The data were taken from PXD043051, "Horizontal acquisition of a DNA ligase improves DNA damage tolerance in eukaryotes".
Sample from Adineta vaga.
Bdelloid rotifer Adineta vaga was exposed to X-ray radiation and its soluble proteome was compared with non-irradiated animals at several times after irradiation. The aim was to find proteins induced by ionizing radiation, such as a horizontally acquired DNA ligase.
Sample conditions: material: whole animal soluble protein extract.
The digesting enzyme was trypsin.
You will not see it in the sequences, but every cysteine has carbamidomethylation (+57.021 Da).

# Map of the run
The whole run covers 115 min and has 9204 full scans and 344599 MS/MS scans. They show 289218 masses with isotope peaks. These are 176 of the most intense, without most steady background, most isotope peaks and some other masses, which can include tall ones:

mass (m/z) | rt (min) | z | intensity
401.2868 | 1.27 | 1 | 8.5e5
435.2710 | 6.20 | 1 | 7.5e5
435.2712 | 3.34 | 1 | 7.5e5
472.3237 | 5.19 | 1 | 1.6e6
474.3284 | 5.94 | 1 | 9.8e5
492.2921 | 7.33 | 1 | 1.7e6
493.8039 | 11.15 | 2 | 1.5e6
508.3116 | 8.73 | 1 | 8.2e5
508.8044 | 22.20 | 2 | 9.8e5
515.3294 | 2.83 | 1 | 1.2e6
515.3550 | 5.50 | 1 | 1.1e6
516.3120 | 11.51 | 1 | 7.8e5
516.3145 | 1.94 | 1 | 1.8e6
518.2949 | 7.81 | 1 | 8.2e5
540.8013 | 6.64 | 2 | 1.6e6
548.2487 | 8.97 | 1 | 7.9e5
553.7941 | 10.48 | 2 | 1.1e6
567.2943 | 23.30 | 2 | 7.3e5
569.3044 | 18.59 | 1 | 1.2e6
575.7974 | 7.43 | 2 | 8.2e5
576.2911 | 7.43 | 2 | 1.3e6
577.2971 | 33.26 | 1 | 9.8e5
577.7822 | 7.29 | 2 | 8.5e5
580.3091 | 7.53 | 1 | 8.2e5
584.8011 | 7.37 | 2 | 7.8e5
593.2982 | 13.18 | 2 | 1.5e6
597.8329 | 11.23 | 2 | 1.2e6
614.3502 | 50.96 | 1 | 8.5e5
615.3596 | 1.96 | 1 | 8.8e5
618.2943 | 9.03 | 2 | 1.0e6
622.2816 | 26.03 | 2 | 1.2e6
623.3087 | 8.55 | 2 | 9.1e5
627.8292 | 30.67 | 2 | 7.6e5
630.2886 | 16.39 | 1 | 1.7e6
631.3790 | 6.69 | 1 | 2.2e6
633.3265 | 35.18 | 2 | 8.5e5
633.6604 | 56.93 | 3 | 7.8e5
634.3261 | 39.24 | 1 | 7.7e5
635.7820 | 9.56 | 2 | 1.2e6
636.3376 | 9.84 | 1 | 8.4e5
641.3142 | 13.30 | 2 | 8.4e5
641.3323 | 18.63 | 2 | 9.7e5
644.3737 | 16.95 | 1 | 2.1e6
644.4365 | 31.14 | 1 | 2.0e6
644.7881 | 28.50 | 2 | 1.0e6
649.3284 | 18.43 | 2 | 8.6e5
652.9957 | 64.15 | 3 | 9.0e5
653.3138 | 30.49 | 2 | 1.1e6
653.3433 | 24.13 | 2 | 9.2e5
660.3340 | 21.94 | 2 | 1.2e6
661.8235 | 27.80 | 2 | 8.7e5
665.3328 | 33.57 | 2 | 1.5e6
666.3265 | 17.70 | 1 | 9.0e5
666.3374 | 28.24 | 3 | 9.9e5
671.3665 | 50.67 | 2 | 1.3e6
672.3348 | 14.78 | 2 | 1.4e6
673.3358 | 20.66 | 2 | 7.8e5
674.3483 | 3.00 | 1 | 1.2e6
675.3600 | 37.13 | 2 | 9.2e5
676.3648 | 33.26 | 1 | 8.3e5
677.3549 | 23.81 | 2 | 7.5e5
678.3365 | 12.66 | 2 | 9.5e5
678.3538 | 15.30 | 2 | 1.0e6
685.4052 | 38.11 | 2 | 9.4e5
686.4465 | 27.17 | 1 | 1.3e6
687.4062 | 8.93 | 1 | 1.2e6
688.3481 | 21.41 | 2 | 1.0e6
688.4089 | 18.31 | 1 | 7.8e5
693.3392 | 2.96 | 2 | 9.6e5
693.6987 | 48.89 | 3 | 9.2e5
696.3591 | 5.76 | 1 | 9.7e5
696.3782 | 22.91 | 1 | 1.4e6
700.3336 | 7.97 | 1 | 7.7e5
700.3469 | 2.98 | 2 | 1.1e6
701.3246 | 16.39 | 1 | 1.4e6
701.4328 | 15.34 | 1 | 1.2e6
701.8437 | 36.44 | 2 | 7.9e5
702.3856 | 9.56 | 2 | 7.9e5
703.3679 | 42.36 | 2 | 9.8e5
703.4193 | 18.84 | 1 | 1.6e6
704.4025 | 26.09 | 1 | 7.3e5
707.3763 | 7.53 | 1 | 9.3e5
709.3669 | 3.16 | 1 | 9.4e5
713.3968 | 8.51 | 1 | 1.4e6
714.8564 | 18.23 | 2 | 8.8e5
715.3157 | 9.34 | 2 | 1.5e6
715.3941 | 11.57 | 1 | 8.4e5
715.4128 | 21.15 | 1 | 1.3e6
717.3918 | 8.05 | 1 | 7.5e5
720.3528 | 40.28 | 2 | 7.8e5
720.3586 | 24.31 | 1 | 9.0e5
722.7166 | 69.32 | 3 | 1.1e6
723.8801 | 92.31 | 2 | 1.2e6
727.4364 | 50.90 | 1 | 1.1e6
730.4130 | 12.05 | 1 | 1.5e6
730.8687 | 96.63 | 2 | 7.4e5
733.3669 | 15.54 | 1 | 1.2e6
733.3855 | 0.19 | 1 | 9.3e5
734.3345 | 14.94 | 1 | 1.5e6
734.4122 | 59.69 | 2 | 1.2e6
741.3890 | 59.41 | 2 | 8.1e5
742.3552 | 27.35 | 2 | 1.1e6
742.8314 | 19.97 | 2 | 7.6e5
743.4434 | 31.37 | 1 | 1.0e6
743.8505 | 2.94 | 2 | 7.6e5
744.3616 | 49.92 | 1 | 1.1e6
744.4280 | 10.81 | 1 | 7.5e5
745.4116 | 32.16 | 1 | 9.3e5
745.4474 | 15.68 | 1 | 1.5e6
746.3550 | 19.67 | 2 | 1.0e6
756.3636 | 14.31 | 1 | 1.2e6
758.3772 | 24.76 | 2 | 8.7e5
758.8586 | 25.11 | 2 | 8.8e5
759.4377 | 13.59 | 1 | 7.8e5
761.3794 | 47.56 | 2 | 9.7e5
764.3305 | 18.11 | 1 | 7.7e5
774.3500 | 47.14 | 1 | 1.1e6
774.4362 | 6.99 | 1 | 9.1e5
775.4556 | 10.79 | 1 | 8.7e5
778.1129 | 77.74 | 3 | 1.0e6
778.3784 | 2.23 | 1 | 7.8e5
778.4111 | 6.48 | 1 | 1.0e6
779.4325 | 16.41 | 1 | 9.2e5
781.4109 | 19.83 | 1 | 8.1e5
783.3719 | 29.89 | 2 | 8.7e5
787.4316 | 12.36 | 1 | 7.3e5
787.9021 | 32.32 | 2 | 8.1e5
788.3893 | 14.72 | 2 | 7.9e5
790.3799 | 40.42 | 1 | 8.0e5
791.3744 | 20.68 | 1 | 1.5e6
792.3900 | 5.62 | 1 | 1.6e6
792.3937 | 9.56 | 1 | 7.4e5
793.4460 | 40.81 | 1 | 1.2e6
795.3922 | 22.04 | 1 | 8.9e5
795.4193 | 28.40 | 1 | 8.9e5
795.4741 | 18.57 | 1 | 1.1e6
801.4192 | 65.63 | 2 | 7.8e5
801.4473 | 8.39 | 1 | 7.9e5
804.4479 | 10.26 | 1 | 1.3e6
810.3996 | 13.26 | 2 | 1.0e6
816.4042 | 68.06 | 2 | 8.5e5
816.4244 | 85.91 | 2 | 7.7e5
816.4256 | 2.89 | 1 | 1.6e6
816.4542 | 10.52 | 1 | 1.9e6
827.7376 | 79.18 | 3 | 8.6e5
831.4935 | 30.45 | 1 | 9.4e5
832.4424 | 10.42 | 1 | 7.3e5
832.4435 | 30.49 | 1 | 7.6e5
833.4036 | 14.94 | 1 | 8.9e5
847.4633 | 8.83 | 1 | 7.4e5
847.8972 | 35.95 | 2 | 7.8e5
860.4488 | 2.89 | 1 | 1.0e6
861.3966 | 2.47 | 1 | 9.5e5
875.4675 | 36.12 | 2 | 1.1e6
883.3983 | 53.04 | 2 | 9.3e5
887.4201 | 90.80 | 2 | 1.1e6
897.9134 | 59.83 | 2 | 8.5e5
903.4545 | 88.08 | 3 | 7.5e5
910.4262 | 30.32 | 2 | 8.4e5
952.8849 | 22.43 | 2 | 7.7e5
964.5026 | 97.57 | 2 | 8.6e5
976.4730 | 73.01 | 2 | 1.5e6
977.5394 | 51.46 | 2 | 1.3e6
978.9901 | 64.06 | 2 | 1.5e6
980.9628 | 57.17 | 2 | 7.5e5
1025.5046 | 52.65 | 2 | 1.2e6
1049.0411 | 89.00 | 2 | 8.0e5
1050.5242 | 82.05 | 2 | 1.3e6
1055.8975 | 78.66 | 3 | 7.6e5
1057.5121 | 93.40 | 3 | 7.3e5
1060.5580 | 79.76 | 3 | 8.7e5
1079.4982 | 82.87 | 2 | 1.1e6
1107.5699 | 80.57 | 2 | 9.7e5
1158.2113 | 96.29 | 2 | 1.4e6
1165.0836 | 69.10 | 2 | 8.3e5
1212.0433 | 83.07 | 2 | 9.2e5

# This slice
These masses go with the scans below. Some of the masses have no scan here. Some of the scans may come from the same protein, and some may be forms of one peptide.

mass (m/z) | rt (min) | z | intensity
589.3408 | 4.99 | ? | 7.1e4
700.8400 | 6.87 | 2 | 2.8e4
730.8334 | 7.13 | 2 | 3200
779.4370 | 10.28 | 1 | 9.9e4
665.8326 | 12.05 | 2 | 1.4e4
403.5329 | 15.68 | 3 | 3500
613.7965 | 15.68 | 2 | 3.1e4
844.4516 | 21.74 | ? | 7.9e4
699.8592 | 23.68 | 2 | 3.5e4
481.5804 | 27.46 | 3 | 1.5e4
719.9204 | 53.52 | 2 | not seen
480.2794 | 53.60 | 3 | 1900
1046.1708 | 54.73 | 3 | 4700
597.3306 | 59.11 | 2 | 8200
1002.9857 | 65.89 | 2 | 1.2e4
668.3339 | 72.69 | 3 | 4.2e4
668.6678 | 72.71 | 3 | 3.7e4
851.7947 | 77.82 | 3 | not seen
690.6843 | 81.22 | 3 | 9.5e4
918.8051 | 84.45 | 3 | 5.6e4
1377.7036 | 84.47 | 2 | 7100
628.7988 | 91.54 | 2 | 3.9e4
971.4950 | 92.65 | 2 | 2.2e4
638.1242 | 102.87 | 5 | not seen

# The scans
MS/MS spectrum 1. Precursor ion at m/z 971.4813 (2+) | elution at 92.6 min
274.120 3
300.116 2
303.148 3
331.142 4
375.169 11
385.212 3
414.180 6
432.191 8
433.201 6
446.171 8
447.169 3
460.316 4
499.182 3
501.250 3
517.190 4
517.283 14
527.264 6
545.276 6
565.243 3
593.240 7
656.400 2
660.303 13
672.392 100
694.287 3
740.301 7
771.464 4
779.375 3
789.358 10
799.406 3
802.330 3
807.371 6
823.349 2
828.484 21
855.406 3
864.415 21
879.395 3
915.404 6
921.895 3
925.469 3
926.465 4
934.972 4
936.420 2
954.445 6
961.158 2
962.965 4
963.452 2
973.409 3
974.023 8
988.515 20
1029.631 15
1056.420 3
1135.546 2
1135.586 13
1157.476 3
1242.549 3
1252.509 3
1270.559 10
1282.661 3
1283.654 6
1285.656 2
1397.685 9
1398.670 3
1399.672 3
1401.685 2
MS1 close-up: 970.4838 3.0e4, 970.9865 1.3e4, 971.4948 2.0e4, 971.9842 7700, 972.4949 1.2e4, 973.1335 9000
Ions assigned:
m/z 672.392: y6
m/z 864.415: y15^2
m/z 828.484: y8
m/z 988.515: y9
m/z 517.283: a5
m/z 660.303: b6
m/z 1135.586: y10
m/z 375.169: b3
m/z 789.358: b7-H2O
m/z 1270.559: b11
m/z 1397.685: y12
m/z 432.191: b4
m/z 446.171: int CGID
m/z 545.276: b5
m/z 807.371: b7
m/z 414.180: b4-H2O
m/z 954.445: b8
m/z 527.264: b5-H2O
m/z 460.316: y4
m/z 331.142: int ICG
m/z 771.464: y7
m/z 962.965: precursor-NH3^2
m/z 274.120: int IC
m/z 855.406: y15-H2O^2
m/z 1282.661: y11
m/z 779.375: a7
m/z 936.420: b8-H2O
Potential peptides:
1. TICGIDFFCGVPDSLLK	99%
From: 2-hydroxyacyl-CoA lyase 2 (XAT740_LOCUS52278, A0A816DJE9, Adineta ricciae)

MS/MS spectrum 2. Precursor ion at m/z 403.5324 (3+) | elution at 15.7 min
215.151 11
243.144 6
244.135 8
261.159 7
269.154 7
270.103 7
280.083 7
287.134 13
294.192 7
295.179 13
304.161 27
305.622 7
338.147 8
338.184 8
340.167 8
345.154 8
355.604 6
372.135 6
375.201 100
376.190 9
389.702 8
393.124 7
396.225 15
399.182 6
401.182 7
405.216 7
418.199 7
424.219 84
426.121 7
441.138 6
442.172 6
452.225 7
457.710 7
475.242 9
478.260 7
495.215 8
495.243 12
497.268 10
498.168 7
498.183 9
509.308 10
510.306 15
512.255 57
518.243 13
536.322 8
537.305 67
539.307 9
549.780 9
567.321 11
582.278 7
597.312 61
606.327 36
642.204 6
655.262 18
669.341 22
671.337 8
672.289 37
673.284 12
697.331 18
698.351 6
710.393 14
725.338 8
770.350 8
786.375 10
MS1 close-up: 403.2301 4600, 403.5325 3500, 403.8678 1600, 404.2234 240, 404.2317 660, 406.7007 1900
Ions assigned: nothing assigned
Potential peptides: not identified

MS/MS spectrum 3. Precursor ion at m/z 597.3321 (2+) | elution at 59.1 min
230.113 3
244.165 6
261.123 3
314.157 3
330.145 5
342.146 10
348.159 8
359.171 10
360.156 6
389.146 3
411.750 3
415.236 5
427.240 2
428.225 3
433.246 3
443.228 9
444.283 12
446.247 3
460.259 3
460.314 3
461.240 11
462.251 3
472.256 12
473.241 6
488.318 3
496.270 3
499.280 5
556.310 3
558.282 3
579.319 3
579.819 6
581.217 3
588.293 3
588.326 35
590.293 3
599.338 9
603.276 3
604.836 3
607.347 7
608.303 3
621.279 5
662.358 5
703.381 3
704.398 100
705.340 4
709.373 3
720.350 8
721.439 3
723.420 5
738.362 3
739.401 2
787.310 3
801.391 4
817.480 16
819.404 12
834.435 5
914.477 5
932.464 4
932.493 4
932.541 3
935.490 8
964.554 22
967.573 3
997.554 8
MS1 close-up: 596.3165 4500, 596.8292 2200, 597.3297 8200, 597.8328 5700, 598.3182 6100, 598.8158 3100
Ions assigned:
m/z 704.398: y6
m/z 588.326: precursor-H2O^2
m/z 964.554: y8
m/z 817.480: y7
m/z 819.404: b7-H2O
m/z 472.256: b4-H2O
m/z 444.283: y4
m/z 461.240: int LPYS
m/z 359.171: b3-H2O
m/z 607.347: y5
m/z 244.165: y2
m/z 473.241: b4-NH3
m/z 360.156: b3-NH3
m/z 932.493: b8-H2O
m/z 230.113: b2
m/z 261.123: int PY
Potential peptides:
1. QTFLPYSLPK	99%
From: 2-hydroxyacyl-CoA lyase 2 (XAT740_LOCUS52278, A0A816DJE9, Adineta ricciae)

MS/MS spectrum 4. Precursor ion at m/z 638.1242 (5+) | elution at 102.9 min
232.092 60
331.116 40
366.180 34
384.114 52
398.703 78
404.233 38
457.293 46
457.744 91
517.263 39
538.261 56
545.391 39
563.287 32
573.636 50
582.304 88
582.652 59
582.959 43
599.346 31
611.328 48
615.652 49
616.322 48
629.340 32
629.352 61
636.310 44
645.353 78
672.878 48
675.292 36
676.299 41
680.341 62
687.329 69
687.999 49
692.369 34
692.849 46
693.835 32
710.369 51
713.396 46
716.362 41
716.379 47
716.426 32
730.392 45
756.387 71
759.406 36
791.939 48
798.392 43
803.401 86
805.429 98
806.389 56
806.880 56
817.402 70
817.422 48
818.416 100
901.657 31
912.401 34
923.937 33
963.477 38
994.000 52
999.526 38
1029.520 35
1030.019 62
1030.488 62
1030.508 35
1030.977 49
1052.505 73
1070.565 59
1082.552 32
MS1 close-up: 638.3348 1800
Ions assigned: nothing assigned
Potential peptides: unassigned

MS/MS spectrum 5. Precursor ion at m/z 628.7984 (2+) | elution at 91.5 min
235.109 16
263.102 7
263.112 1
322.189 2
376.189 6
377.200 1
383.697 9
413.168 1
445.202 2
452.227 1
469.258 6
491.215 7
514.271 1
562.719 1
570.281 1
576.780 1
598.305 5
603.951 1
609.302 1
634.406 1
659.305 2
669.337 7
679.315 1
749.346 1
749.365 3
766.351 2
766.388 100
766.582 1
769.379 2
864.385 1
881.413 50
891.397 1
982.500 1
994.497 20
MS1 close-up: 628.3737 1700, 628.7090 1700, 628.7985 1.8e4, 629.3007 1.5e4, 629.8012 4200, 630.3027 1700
Ions assigned: nothing assigned
Potential peptides: unidentified

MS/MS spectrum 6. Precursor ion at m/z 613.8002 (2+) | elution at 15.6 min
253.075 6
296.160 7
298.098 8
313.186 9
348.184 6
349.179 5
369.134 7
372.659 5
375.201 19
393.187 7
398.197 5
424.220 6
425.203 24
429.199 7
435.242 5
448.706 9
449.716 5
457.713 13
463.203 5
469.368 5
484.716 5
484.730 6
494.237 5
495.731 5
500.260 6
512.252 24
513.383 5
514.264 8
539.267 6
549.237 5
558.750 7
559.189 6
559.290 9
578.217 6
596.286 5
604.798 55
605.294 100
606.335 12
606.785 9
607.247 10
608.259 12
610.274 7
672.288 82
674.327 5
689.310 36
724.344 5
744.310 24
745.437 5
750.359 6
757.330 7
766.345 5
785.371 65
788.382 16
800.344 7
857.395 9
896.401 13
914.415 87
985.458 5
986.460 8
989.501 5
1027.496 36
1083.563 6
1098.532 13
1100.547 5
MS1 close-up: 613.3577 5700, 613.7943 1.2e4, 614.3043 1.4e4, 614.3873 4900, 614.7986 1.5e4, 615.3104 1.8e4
Ions assigned:
m/z 605.294: precursor-NH3^2
m/z 914.415: y7
m/z 672.288: y5
m/z 785.371: y6
m/z 604.798: precursor-H2O^2
m/z 1027.496: y8
m/z 512.252: y4
m/z 425.203: b4-NH3
m/z 375.201: y3
m/z 457.713: y7^2
m/z 896.401: y7-H2O
m/z 1098.532: y9
m/z 448.706: y7-H2O^2
m/z 313.186: b3
m/z 298.098: int CH
m/z 296.160: b3-NH3
m/z 369.134: int CHA
m/z 393.187: y6^2
m/z 424.220: b4-H2O
Potential peptides:
1. QAIELCHAER	99%
From: a variant or close relative of adenosine deaminase (EDS130_LOCUS36434, A0A814EVJ8, Adineta ricciae)

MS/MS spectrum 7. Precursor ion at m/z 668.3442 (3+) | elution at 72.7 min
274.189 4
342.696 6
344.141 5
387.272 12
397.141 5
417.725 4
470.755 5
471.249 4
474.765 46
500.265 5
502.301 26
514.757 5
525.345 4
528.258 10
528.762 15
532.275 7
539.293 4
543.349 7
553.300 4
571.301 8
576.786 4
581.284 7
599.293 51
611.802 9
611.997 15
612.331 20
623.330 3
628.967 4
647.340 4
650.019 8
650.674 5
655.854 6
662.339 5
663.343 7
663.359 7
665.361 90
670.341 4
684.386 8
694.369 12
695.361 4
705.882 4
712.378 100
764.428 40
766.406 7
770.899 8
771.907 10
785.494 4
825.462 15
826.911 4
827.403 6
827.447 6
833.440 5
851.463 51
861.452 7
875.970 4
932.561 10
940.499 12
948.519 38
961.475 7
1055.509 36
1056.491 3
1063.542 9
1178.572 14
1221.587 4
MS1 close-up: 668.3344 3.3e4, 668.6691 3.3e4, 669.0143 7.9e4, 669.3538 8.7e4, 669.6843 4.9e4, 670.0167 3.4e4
Ions assigned:
m/z 712.378: b7
m/z 665.361: y5
m/z 599.293: b6
m/z 851.463: y7
m/z 474.765: y8^2
m/z 764.428: y6
m/z 948.519: y8
m/z 1055.509: b10
m/z 502.301: y4
m/z 825.462: b8
m/z 1178.572: y10
m/z 694.369: b7-H2O
m/z 940.499: b9
m/z 387.272: y3
m/z 528.258: b5
m/z 1063.542: y9
m/z 684.386: a7
m/z 571.301: a6
m/z 581.284: b6-H2O
m/z 532.275: y9^2
m/z 470.755: b9^2
m/z 833.440: y7-H2O
m/z 500.265: a5
m/z 662.339: precursor-H2O^3
m/z 274.189: y2
m/z 1221.587: b12-H2O
m/z 417.725: y7-NH3^2
m/z 576.786: b11^2
Potential peptides:
1. IGHGYAIIDDPSVYN(deam)LVR	99%
From: adenosine deaminase (EDS130_LOCUS36434, A0A814EVJ8, Adineta ricciae)

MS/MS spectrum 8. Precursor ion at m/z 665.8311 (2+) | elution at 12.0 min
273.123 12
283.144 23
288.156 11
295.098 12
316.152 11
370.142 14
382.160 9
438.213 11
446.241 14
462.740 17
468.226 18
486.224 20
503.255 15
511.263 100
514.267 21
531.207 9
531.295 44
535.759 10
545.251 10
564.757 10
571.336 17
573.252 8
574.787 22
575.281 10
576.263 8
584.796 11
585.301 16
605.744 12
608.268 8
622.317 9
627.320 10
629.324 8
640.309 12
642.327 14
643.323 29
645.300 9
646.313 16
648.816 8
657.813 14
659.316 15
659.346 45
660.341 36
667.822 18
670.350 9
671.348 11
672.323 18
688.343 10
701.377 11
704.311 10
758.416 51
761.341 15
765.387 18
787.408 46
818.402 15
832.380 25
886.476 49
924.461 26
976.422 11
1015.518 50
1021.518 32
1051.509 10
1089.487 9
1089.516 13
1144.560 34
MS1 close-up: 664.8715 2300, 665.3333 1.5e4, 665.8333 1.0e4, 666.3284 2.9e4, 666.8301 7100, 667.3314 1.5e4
Ions assigned:
m/z 758.416: y6
m/z 1015.518: y8
m/z 886.476: y7
m/z 659.346: y5
m/z 531.295: y4
m/z 1144.560: y9
m/z 514.267: y4-NH3
m/z 672.323: b6
m/z 642.327: y5-NH3
m/z 288.156: a3
m/z 316.152: b3
m/z 622.317: y10^2
m/z 573.252: b5
Potential peptides:
1. SVEEQVQQQQK	99%
From: 2-hydroxyacyl-CoA lyase 2 (XAT740_LOCUS52278, A0A816DJE9, Adineta ricciae)

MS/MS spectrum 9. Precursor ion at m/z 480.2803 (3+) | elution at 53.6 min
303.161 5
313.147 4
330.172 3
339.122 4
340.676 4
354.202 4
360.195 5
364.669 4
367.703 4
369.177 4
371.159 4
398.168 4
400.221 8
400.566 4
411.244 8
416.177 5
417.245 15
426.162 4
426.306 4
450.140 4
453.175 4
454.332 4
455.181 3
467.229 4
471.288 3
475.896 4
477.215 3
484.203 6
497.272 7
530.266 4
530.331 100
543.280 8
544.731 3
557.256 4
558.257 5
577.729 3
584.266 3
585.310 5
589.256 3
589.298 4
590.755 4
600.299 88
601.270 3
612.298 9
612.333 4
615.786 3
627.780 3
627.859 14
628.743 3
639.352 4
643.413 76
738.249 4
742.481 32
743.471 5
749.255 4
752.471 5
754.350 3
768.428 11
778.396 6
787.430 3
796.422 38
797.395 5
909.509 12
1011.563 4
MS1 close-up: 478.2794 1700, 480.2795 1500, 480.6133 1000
Ions assigned:
m/z 530.331: y4
m/z 600.299: b6
m/z 643.413: y5
m/z 796.422: b8
m/z 742.481: y6
m/z 417.245: y3
m/z 627.859: y11^2
m/z 909.509: b9
m/z 768.428: a8
m/z 543.280: b5
m/z 400.221: y3-NH3
m/z 778.396: b8-H2O
m/z 416.177: int KDDG
m/z 369.177: int DGPV
m/z 1011.563: y9
Potential peptides:
1. AIKDDGPVLLELR	99%
From: 2-hydroxyacyl-CoA lyase 2 (XAT740_LOCUS52278, A0A816DJE9, Adineta ricciae)

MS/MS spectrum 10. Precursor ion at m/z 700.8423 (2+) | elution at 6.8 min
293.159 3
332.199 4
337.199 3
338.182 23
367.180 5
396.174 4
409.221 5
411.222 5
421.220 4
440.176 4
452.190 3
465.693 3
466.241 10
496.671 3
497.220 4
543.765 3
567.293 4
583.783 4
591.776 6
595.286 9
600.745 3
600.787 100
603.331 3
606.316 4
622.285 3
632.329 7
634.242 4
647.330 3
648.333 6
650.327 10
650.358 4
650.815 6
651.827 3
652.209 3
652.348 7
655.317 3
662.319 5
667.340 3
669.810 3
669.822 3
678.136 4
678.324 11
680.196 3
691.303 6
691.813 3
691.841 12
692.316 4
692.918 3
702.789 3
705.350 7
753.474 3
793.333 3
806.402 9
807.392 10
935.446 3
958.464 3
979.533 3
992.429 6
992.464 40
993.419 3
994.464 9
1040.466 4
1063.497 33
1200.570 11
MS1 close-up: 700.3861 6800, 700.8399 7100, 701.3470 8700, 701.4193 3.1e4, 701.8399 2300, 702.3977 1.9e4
Ions assigned:
m/z 600.787: y12^2
m/z 992.464: y10
m/z 1063.497: y11
m/z 338.182: b3
m/z 691.841: precursor-H2O^2
m/z 1200.570: y12
m/z 678.324: b7-H2O
m/z 650.327: y13^2
m/z 466.241: b5
m/z 806.402: y8
m/z 595.286: b6
m/z 705.350: y7
m/z 648.333: y6
m/z 591.776: y12-H2O^2
m/z 409.221: b4
m/z 567.293: a6
m/z 1040.466: b11
m/z 935.446: y9
Potential peptides:
1. TVHAGETGSAESVR	99%
From: adenosine deaminase (EDS130_LOCUS36434, A0A814EVJ8, Adineta ricciae)

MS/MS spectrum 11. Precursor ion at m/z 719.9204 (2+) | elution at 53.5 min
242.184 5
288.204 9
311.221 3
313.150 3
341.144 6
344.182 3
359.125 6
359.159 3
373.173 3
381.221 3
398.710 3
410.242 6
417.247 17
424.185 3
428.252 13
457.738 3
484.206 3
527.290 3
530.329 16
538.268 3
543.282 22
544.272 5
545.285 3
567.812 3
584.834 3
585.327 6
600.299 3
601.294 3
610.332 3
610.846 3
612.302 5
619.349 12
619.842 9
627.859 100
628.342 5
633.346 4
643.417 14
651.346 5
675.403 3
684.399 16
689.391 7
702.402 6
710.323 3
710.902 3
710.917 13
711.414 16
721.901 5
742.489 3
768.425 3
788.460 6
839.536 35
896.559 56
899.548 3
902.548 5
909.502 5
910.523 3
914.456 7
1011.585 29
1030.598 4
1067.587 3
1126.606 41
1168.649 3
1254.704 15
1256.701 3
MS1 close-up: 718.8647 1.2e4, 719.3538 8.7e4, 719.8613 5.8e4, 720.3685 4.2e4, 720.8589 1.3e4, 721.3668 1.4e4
Same neutral mass as scan 9, in a different charge state and at about the same time. Recurring here: that scan's b6, b9, y3, y4, y5, y6, y9 and y11^2.
Ions assigned:
m/z 627.859: y11^2
m/z 896.559: y8
m/z 1126.606: y10
m/z 839.536: y7
m/z 1011.585: y9
m/z 543.282: b5
m/z 417.247: y3
m/z 684.399: y12^2
m/z 711.414: precursor-NH3^2
m/z 530.329: y4
m/z 1254.704: y11
m/z 643.417: y5
m/z 428.252: b4
m/z 710.917: precursor-H2O^2
m/z 619.349: y11-NH3^2
m/z 288.204: y2
m/z 410.242: b4-H2O
m/z 909.502: b9
m/z 359.159: int KDD
m/z 600.299: b6
m/z 398.710: b8^2
m/z 742.489: y6
m/z 675.403: y12-H2O^2
m/z 567.812: b11-NH3^2
Potential peptides:
1. AIKDDGPVLLELR	99%
From: 2-hydroxyacyl-CoA lyase 2 (XAT740_LOCUS52278, A0A816DJE9, Adineta ricciae)

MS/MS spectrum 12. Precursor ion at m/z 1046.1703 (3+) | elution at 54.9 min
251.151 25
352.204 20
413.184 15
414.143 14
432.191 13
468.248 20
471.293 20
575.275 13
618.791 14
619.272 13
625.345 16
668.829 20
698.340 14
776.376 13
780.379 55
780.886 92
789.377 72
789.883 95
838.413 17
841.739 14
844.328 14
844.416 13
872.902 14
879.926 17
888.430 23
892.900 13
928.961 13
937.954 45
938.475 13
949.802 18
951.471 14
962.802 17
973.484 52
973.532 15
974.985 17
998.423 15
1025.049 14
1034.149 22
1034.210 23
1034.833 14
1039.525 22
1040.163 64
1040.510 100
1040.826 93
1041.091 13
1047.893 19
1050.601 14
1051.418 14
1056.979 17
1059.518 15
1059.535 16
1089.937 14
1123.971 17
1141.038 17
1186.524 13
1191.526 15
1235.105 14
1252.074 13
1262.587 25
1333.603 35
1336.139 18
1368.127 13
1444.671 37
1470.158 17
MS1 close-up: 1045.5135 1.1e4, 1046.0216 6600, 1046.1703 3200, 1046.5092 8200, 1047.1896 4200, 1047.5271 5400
Ions assigned:
m/z 1040.510: precursor-NH3^3
m/z 789.883: b15^2 isotope
m/z 780.886: b15-H2O^2 isotope
m/z 789.377: b15^2
m/z 1040.163: precursor-H2O^3
m/z 780.379: b15-H2O^2
m/z 973.484: b19^2
m/z 937.954: b18^2
m/z 251.151: b2
m/z 888.430: b17^2
m/z 962.802: y27^3
m/z 879.926: b17-NH3^2
m/z 625.345: b5
m/z 618.791: b11^2
m/z 928.961: b18-H2O^2
m/z 575.275: b10^2
m/z 844.416: y15^2
Potential peptides:
1. HIIFNNGTHDSVGGQPTVAANHNQFSFVK	65%
From: 2-hydroxyacyl-CoA lyase 2 (XAT740_LOCUS52278, A0A816DJE9, Adineta ricciae), if the peptide is right

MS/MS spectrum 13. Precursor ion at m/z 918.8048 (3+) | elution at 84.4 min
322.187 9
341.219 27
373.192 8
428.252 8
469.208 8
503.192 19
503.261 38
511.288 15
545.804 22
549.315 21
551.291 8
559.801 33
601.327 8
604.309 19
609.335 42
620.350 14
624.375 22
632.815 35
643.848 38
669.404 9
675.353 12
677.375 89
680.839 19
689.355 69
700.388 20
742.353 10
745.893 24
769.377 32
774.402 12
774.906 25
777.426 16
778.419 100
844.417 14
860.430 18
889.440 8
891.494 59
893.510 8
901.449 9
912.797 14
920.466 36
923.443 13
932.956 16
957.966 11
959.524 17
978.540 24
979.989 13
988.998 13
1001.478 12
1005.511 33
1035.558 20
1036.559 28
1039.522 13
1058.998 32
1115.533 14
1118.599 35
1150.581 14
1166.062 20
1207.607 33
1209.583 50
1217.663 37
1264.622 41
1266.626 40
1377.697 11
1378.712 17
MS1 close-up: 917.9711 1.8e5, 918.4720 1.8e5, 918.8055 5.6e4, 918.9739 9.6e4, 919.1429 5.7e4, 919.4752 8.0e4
Ions assigned:
m/z 778.419: y7
m/z 677.375: y6
m/z 689.355: b12^2
m/z 891.494: y8
m/z 609.335: b11^2
m/z 1264.622: y13
m/z 503.261: b9^2
m/z 1217.663: b11
m/z 1118.599: b10
m/z 632.815: y13^2
m/z 559.801: b10^2
m/z 1005.511: b9
m/z 1207.607: y12
m/z 769.377: y15^2
m/z 341.219: b3
m/z 745.893: b13^2
m/z 978.540: y9
m/z 549.315: y4
m/z 1035.558: y10
m/z 604.309: y12^2
m/z 680.839: b12-NH3^2
m/z 860.430: b16^2
m/z 1378.712: b12 isotope
m/z 777.426: b7
m/z 1150.581: y11
m/z 620.350: y5
m/z 912.797: precursor-H2O^3
m/z 988.998: b19^2
m/z 1039.522: b20^2
m/z 979.989: b19-H2O^2
m/z 923.443: b18-H2O^2
m/z 774.402: b14^2
m/z 1377.697: b12
m/z 322.187: y2
m/z 551.291: b10-NH3^2
m/z 373.192: int IVC
Potential peptides:
1. NLIEHGINNIVCIGGDGSLTGANLFR	99%
From: ATP-dependent 6-phosphofructokinase (BJG266_LOCUS17033, A0A814IEF9, Adineta steineri)

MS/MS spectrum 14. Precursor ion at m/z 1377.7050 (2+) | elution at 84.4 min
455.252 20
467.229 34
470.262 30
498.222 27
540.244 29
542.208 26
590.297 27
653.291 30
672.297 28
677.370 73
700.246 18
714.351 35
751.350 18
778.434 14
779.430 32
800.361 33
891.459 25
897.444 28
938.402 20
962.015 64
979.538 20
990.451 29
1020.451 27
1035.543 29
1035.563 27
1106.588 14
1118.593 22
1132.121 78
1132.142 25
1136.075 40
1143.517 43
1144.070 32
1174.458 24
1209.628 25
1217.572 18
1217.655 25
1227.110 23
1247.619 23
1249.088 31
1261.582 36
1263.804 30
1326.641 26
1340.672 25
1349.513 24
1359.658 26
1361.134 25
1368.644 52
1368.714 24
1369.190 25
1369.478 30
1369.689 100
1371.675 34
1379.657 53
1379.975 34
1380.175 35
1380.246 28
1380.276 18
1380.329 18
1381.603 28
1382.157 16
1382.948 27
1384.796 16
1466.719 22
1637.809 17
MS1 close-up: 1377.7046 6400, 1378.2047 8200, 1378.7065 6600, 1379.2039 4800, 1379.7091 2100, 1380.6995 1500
Same neutral mass as scan 13, at another charge and at about the same time. The peaks in common include that scan's b10, b11, y6, y7 and y10.
Ions assigned:
m/z 677.370: y6
m/z 470.262: b4
m/z 1035.563: y10
m/z 590.297: b5-NH3
m/z 1359.658: b12-H2O
m/z 891.459: b8
m/z 1217.655: b11
m/z 1369.190: precursor-NH3^2
m/z 1368.714: precursor-H2O^2
m/z 1247.619: y13-NH3
m/z 1118.593: b10
m/z 778.434: y7
Potential peptides:
1. NLIEHGINNIVCIGGDGSLTGANLFR	90%
From: ATP-dependent 6-phosphofructokinase (BJG266_LOCUS17033, A0A814IEF9, Adineta steineri)

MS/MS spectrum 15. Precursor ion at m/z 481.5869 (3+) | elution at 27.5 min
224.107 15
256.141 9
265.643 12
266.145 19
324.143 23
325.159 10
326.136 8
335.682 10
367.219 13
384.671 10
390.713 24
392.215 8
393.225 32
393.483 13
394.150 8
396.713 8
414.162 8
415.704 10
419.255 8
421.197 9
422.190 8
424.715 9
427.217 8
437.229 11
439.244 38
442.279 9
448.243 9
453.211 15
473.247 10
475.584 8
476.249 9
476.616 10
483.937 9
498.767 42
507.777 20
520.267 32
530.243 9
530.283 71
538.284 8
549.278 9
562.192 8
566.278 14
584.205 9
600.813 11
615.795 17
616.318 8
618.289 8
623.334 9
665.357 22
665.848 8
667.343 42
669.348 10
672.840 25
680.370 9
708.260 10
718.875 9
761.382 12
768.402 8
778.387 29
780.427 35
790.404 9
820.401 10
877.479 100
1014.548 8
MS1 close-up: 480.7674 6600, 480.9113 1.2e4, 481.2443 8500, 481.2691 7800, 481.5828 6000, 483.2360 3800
Ions assigned:
m/z 877.479: y7
m/z 530.283: y4
m/z 667.343: y5
m/z 439.244: y7^2
m/z 780.427: y6
m/z 393.225: y3
m/z 390.713: y6^2
m/z 324.143: int WH
m/z 507.777: y8^2
m/z 566.278: b4
m/z 265.643: y4^2
m/z 600.813: y9^2
m/z 437.229: int IWH
m/z 421.197: int WHP
m/z 1014.548: y8
m/z 475.584: precursor-H2O^3
Potential peptides:
1. EIWHPIHHFAR	99%
From: adenosine deaminase (EDS130_LOCUS36434, A0A814EVJ8, Adineta ricciae)

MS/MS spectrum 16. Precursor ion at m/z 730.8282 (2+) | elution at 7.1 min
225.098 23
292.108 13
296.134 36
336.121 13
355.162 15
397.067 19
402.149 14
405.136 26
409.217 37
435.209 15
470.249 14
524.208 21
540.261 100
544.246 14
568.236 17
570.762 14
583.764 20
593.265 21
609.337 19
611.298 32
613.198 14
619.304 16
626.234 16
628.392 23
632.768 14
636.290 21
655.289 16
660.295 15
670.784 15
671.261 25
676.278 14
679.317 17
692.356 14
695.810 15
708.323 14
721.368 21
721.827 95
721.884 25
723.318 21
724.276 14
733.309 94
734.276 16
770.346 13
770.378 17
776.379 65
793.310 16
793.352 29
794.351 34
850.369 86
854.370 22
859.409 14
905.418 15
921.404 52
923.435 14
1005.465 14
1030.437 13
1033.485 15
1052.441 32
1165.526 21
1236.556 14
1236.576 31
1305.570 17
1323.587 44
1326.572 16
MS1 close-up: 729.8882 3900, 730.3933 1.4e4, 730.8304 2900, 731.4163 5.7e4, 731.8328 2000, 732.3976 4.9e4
Ions assigned:
m/z 540.261: b5
m/z 721.827: precursor-H2O^2
m/z 850.369: y8
m/z 921.404: y9
m/z 1323.587: y13
m/z 409.217: b4
m/z 296.134: b3
m/z 1052.441: y10
m/z 611.298: b6
m/z 793.352: y7
m/z 225.098: b2
m/z 1165.526: y11
m/z 1305.570: y13-H2O
m/z 435.209: b9^2
m/z 1236.556: y12
Potential peptides:
1. HSALMAGSNSTNDR	99%
From: Filament protein (B2ZF81, Adineta vaga)

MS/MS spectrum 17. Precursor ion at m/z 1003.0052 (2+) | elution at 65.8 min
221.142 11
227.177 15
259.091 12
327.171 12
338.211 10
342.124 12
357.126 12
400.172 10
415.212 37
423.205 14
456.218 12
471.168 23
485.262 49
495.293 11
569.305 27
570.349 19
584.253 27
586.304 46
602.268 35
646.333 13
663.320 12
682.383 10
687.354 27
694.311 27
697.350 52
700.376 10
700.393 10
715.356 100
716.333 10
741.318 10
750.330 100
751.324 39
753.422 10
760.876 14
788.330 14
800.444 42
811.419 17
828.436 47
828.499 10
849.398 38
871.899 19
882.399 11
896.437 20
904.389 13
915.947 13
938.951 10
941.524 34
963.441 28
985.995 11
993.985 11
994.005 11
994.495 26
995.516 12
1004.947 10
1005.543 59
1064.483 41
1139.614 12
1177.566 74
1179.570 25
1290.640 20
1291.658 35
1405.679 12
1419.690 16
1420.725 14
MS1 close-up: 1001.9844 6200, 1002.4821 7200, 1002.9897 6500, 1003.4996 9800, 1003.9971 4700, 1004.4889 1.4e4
Ions assigned:
m/z 715.356: b6
m/z 750.330: y6
m/z 1177.566: y10
m/z 697.350: b6-H2O
m/z 485.262: b4
m/z 828.436: b7
m/z 586.304: b5
m/z 800.444: a7
m/z 1064.483: y9
m/z 849.398: y7
m/z 415.212: y3
m/z 941.524: b8
m/z 963.441: y8
m/z 687.354: a6
m/z 994.495: precursor-NH3^2
m/z 1290.640: y11
m/z 1419.690: y12
m/z 227.177: b2
m/z 760.876: y13^2
m/z 259.091: int EE
m/z 994.005: precursor-H2O^2
m/z 338.211: b3-H2O
Potential peptides:
1. ILEETEIITNVGDYHMK	99%
From: Filament protein (B2ZF81, Adineta vaga)

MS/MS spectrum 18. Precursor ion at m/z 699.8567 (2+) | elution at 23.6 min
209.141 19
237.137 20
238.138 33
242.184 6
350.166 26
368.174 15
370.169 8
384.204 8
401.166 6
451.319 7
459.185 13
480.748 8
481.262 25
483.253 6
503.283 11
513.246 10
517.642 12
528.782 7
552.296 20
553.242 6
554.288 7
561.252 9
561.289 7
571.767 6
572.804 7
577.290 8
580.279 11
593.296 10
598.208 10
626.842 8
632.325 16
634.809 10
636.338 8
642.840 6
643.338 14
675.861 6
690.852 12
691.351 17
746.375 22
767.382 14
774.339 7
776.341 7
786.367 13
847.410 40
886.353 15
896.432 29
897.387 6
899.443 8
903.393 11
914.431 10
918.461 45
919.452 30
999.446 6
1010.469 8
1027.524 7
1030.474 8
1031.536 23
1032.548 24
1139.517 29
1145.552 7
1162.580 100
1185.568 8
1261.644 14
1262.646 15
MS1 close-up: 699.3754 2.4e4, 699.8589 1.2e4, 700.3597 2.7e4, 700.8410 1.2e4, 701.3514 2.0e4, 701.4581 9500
Ions assigned: nothing assigned
Potential peptides: unknown

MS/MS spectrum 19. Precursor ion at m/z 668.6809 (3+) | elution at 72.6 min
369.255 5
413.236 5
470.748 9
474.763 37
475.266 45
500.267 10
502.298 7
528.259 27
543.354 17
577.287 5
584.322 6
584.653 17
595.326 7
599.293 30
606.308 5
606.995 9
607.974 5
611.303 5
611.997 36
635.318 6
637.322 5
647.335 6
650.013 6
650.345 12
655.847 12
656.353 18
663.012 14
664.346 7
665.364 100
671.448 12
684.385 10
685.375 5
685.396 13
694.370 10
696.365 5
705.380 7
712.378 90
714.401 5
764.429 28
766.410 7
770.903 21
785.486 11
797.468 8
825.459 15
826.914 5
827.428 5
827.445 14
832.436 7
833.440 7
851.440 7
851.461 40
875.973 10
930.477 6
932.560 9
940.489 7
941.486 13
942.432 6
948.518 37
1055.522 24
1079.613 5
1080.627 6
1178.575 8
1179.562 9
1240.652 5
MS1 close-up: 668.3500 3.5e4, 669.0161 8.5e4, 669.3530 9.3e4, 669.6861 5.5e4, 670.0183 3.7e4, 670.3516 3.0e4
Ions assigned:
m/z 665.364: y5
m/z 712.378: b7
m/z 475.266: y8^2 isotope
m/z 851.461: y7
m/z 474.763: y8^2
m/z 948.518: y8
m/z 599.293: b6
m/z 764.429: y6
m/z 528.259: b5
m/z 1055.522: b10
m/z 825.459: b8
m/z 941.486: b9 isotope
m/z 684.385: a7
m/z 694.370: b7-H2O
m/z 470.748: b9^2
m/z 797.468: a8
m/z 1178.575: y10
m/z 940.489: b9
m/z 833.440: y7-H2O
m/z 502.298: y4
m/z 637.322: y11-H2O^2
m/z 611.303: b12-H2O^2
m/z 413.236: b8^2
Potential peptides:
1. IGHGYAIIDDPSVYN(deam)LVR with an M+1 precursor	45%
From: adenosine deaminase (EDS130_LOCUS36434, A0A814EVJ8, Adineta ricciae), if the peptide is right

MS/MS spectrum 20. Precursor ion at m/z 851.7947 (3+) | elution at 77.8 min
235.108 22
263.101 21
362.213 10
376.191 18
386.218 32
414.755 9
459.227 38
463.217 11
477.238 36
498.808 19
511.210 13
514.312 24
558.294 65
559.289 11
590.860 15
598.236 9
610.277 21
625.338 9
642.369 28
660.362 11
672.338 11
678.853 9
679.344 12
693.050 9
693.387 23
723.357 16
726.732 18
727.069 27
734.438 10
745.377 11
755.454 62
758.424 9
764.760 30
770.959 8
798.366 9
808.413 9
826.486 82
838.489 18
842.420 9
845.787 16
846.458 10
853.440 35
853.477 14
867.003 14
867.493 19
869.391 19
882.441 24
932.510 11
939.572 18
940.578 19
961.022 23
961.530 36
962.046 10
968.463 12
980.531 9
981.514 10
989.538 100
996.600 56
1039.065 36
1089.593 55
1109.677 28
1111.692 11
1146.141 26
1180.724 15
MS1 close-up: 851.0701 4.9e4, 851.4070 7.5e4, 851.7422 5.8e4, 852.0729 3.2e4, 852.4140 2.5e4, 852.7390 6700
Ions assigned:
m/z 989.538: y20^2
m/z 826.486: y7
m/z 558.294: b5-H2O
m/z 755.454: y6
m/z 996.600: y9
m/z 1089.593: y22^2
m/z 459.227: b4-H2O
m/z 477.238: b4
m/z 1039.065: y21^2
m/z 961.530: y19^2 isotope
m/z 386.218: y3
m/z 1109.677: y10
m/z 642.369: y5
m/z 727.069: y22^3 isotope
m/z 1146.141: y23^2
m/z 514.312: y4
m/z 961.022: y19^2
m/z 235.108: a2
m/z 263.101: b2
m/z 940.578: y8 isotope
m/z 498.808: y9^2
m/z 939.572: y8
m/z 726.732: y22^3
m/z 376.191: b3
m/z 838.489: y16^2
m/z 845.787: precursor-H2O^3
m/z 1180.724: y11
m/z 590.860: y11^2
m/z 867.003: y17^2
m/z 672.338: b7-H2O
m/z 932.510: y18^2
m/z 734.438: y14^2
m/z 625.338: y5-NH3
m/z 980.531: y20-H2O^2
Potential peptides:
1. DFLTVGGMGHASSIALGIAIQKPNR	99%
From: 2-hydroxyacyl-CoA lyase 2 (XAT740_LOCUS52278, A0A816DJE9, Adineta ricciae)

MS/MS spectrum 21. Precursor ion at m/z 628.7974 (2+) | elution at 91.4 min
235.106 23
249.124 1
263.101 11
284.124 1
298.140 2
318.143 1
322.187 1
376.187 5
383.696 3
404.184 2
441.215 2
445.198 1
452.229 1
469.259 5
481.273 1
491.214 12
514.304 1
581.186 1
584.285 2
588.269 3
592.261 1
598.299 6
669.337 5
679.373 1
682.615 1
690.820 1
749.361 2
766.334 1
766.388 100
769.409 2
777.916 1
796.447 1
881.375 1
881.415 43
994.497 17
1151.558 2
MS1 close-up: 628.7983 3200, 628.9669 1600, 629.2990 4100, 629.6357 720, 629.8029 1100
Ions assigned:
m/z 766.388: y6
m/z 881.415: y7
m/z 235.106: a2
m/z 994.497: y8
m/z 491.214: b4
m/z 263.101: b2
m/z 469.259: y3
m/z 669.337: y5
m/z 376.187: b3
m/z 383.696: y6^2
m/z 588.269: b5
m/z 749.361: y6-NH3
m/z 298.140: int PGE(me)
m/z 441.215: y7^2
m/z 322.187: y2
m/z 452.229: y3-NH3
Potential peptides:
1. DFLDPGE(me)FFR	55%
From: 2-hydroxyacyl-CoA lyase 2 (XAT740_LOCUS52278, A0A816DJE9, Adineta ricciae), if the peptide is right

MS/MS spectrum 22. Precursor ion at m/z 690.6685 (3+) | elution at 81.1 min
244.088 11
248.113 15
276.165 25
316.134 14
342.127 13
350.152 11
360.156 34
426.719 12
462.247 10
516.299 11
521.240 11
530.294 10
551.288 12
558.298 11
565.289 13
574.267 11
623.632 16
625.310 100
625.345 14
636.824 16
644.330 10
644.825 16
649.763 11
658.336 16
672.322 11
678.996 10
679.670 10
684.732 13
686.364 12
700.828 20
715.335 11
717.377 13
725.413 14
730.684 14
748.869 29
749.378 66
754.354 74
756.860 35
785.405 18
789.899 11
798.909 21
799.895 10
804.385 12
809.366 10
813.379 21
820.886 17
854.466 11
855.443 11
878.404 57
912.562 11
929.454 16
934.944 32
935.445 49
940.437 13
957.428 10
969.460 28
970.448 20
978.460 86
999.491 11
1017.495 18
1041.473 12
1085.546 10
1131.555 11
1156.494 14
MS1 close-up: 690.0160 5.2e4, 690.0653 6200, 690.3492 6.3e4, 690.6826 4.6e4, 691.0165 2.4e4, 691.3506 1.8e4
Ions assigned:
m/z 625.310: y4
m/z 978.460: y15^2
m/z 754.354: y5
m/z 878.404: y13^2
m/z 935.445: y14^2 isotope
m/z 756.860: y11^2
m/z 934.944: y14^2
m/z 969.460: y15-H2O^2
m/z 276.165: y2
m/z 785.405: b7
m/z 820.886: y12^2
m/z 623.632: y14^3
m/z 658.336: b11^2
m/z 1156.494: y8
m/z 940.437: y6
m/z 565.289: b10^2
m/z 1041.473: y7
m/z 804.385: b13^2
m/z 521.240: y7^2
m/z 350.152: int YW
m/z 462.247: y3
Potential peptides:
1. ISIDQLDKDTWEYWTR with an M+1 precursor	90%
From: Large ribosomal subunit protein mL54 (BJG266_LOCUS967, A0A813MWR9, Adineta steineri)

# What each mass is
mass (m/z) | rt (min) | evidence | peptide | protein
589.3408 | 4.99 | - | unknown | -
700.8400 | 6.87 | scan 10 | TVHAGETGSAESVR | adenosine deaminase (A0A814EVJ8)
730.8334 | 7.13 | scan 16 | HSALMAGSNSTNDR | Filament protein (B2ZF81)
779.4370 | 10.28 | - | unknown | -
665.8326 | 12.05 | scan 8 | SVEEQVQQQQK | 2-hydroxyacyl-CoA lyase 2 (A0A816DJE9)
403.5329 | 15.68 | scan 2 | unknown | -
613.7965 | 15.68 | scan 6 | QAIELCHAER | a variant or close relative of adenosine deaminase (A0A814EVJ8)
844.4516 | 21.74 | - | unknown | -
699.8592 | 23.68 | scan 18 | unknown | -
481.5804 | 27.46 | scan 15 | EIWHPIHHFAR | adenosine deaminase (A0A814EVJ8)
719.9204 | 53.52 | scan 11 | AIKDDGPVLLELR | 2-hydroxyacyl-CoA lyase 2 (A0A816DJE9)
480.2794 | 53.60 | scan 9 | AIKDDGPVLLELR | 2-hydroxyacyl-CoA lyase 2 (A0A816DJE9)
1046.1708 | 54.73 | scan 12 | HIIFNNGTHDSVGGQPTVAANHNQFSFVK (uncertain) | 2-hydroxyacyl-CoA lyase 2 (A0A816DJE9), if the peptide is right
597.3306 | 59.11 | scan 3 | QTFLPYSLPK | 2-hydroxyacyl-CoA lyase 2 (A0A816DJE9)
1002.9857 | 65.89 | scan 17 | ILEETEIITNVGDYHMK | Filament protein (B2ZF81)
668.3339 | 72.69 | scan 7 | IGHGYAIIDDPSVYN(deam)LVR | adenosine deaminase (A0A814EVJ8)
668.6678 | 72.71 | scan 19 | IGHGYAIIDDPSVYN(deam)LVR with an M+1 precursor (only a guess) | adenosine deaminase (A0A814EVJ8), if the peptide is right
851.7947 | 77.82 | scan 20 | DFLTVGGMGHASSIALGIAIQKPNR | 2-hydroxyacyl-CoA lyase 2 (A0A816DJE9)
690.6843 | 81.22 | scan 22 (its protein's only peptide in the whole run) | ISIDQLDKDTWEYWTR with an M+1 precursor | Large ribosomal subunit protein mL54 (A0A813MWR9) (rests on one peptide)
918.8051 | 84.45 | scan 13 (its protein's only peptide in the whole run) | NLIEHGINNIVCIGGDGSLTGANLFR | ATP-dependent 6-phosphofructokinase (A0A814IEF9) (rests on one peptide)
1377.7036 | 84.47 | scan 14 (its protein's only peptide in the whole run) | NLIEHGINNIVCIGGDGSLTGANLFR | ATP-dependent 6-phosphofructokinase (A0A814IEF9) (rests on one peptide)
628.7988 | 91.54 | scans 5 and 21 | DFLDPGE(me)FFR (uncertain) | 2-hydroxyacyl-CoA lyase 2 (A0A816DJE9), if the peptide is right
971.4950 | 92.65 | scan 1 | TICGIDFFCGVPDSLLK | 2-hydroxyacyl-CoA lyase 2 (A0A816DJE9)
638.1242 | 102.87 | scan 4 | unknown | -

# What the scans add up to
- Scans 1, 3, 8, 9, 11 and 20: 5 peptides of 2-hydroxyacyl-CoA lyase 2 (XAT740_LOCUS52278, A0A816DJE9, Adineta ricciae). These scans cover residues 37-47, 74-90, 229-238, 293-317 and 404-416 of its 446 residues. Scans 12 and 21 may belong here too.
- Scans 6, 7, 10 and 15: 4 peptides of adenosine deaminase (EDS130_LOCUS36434, A0A814EVJ8, Adineta ricciae) or of its close relatives. Scan 19 may belong here too.
- Scans 16 and 17: 2 peptides of Filament protein (B2ZF81, Adineta vaga). These scans cover residues 215-228 and 468-484 of its 507 residues.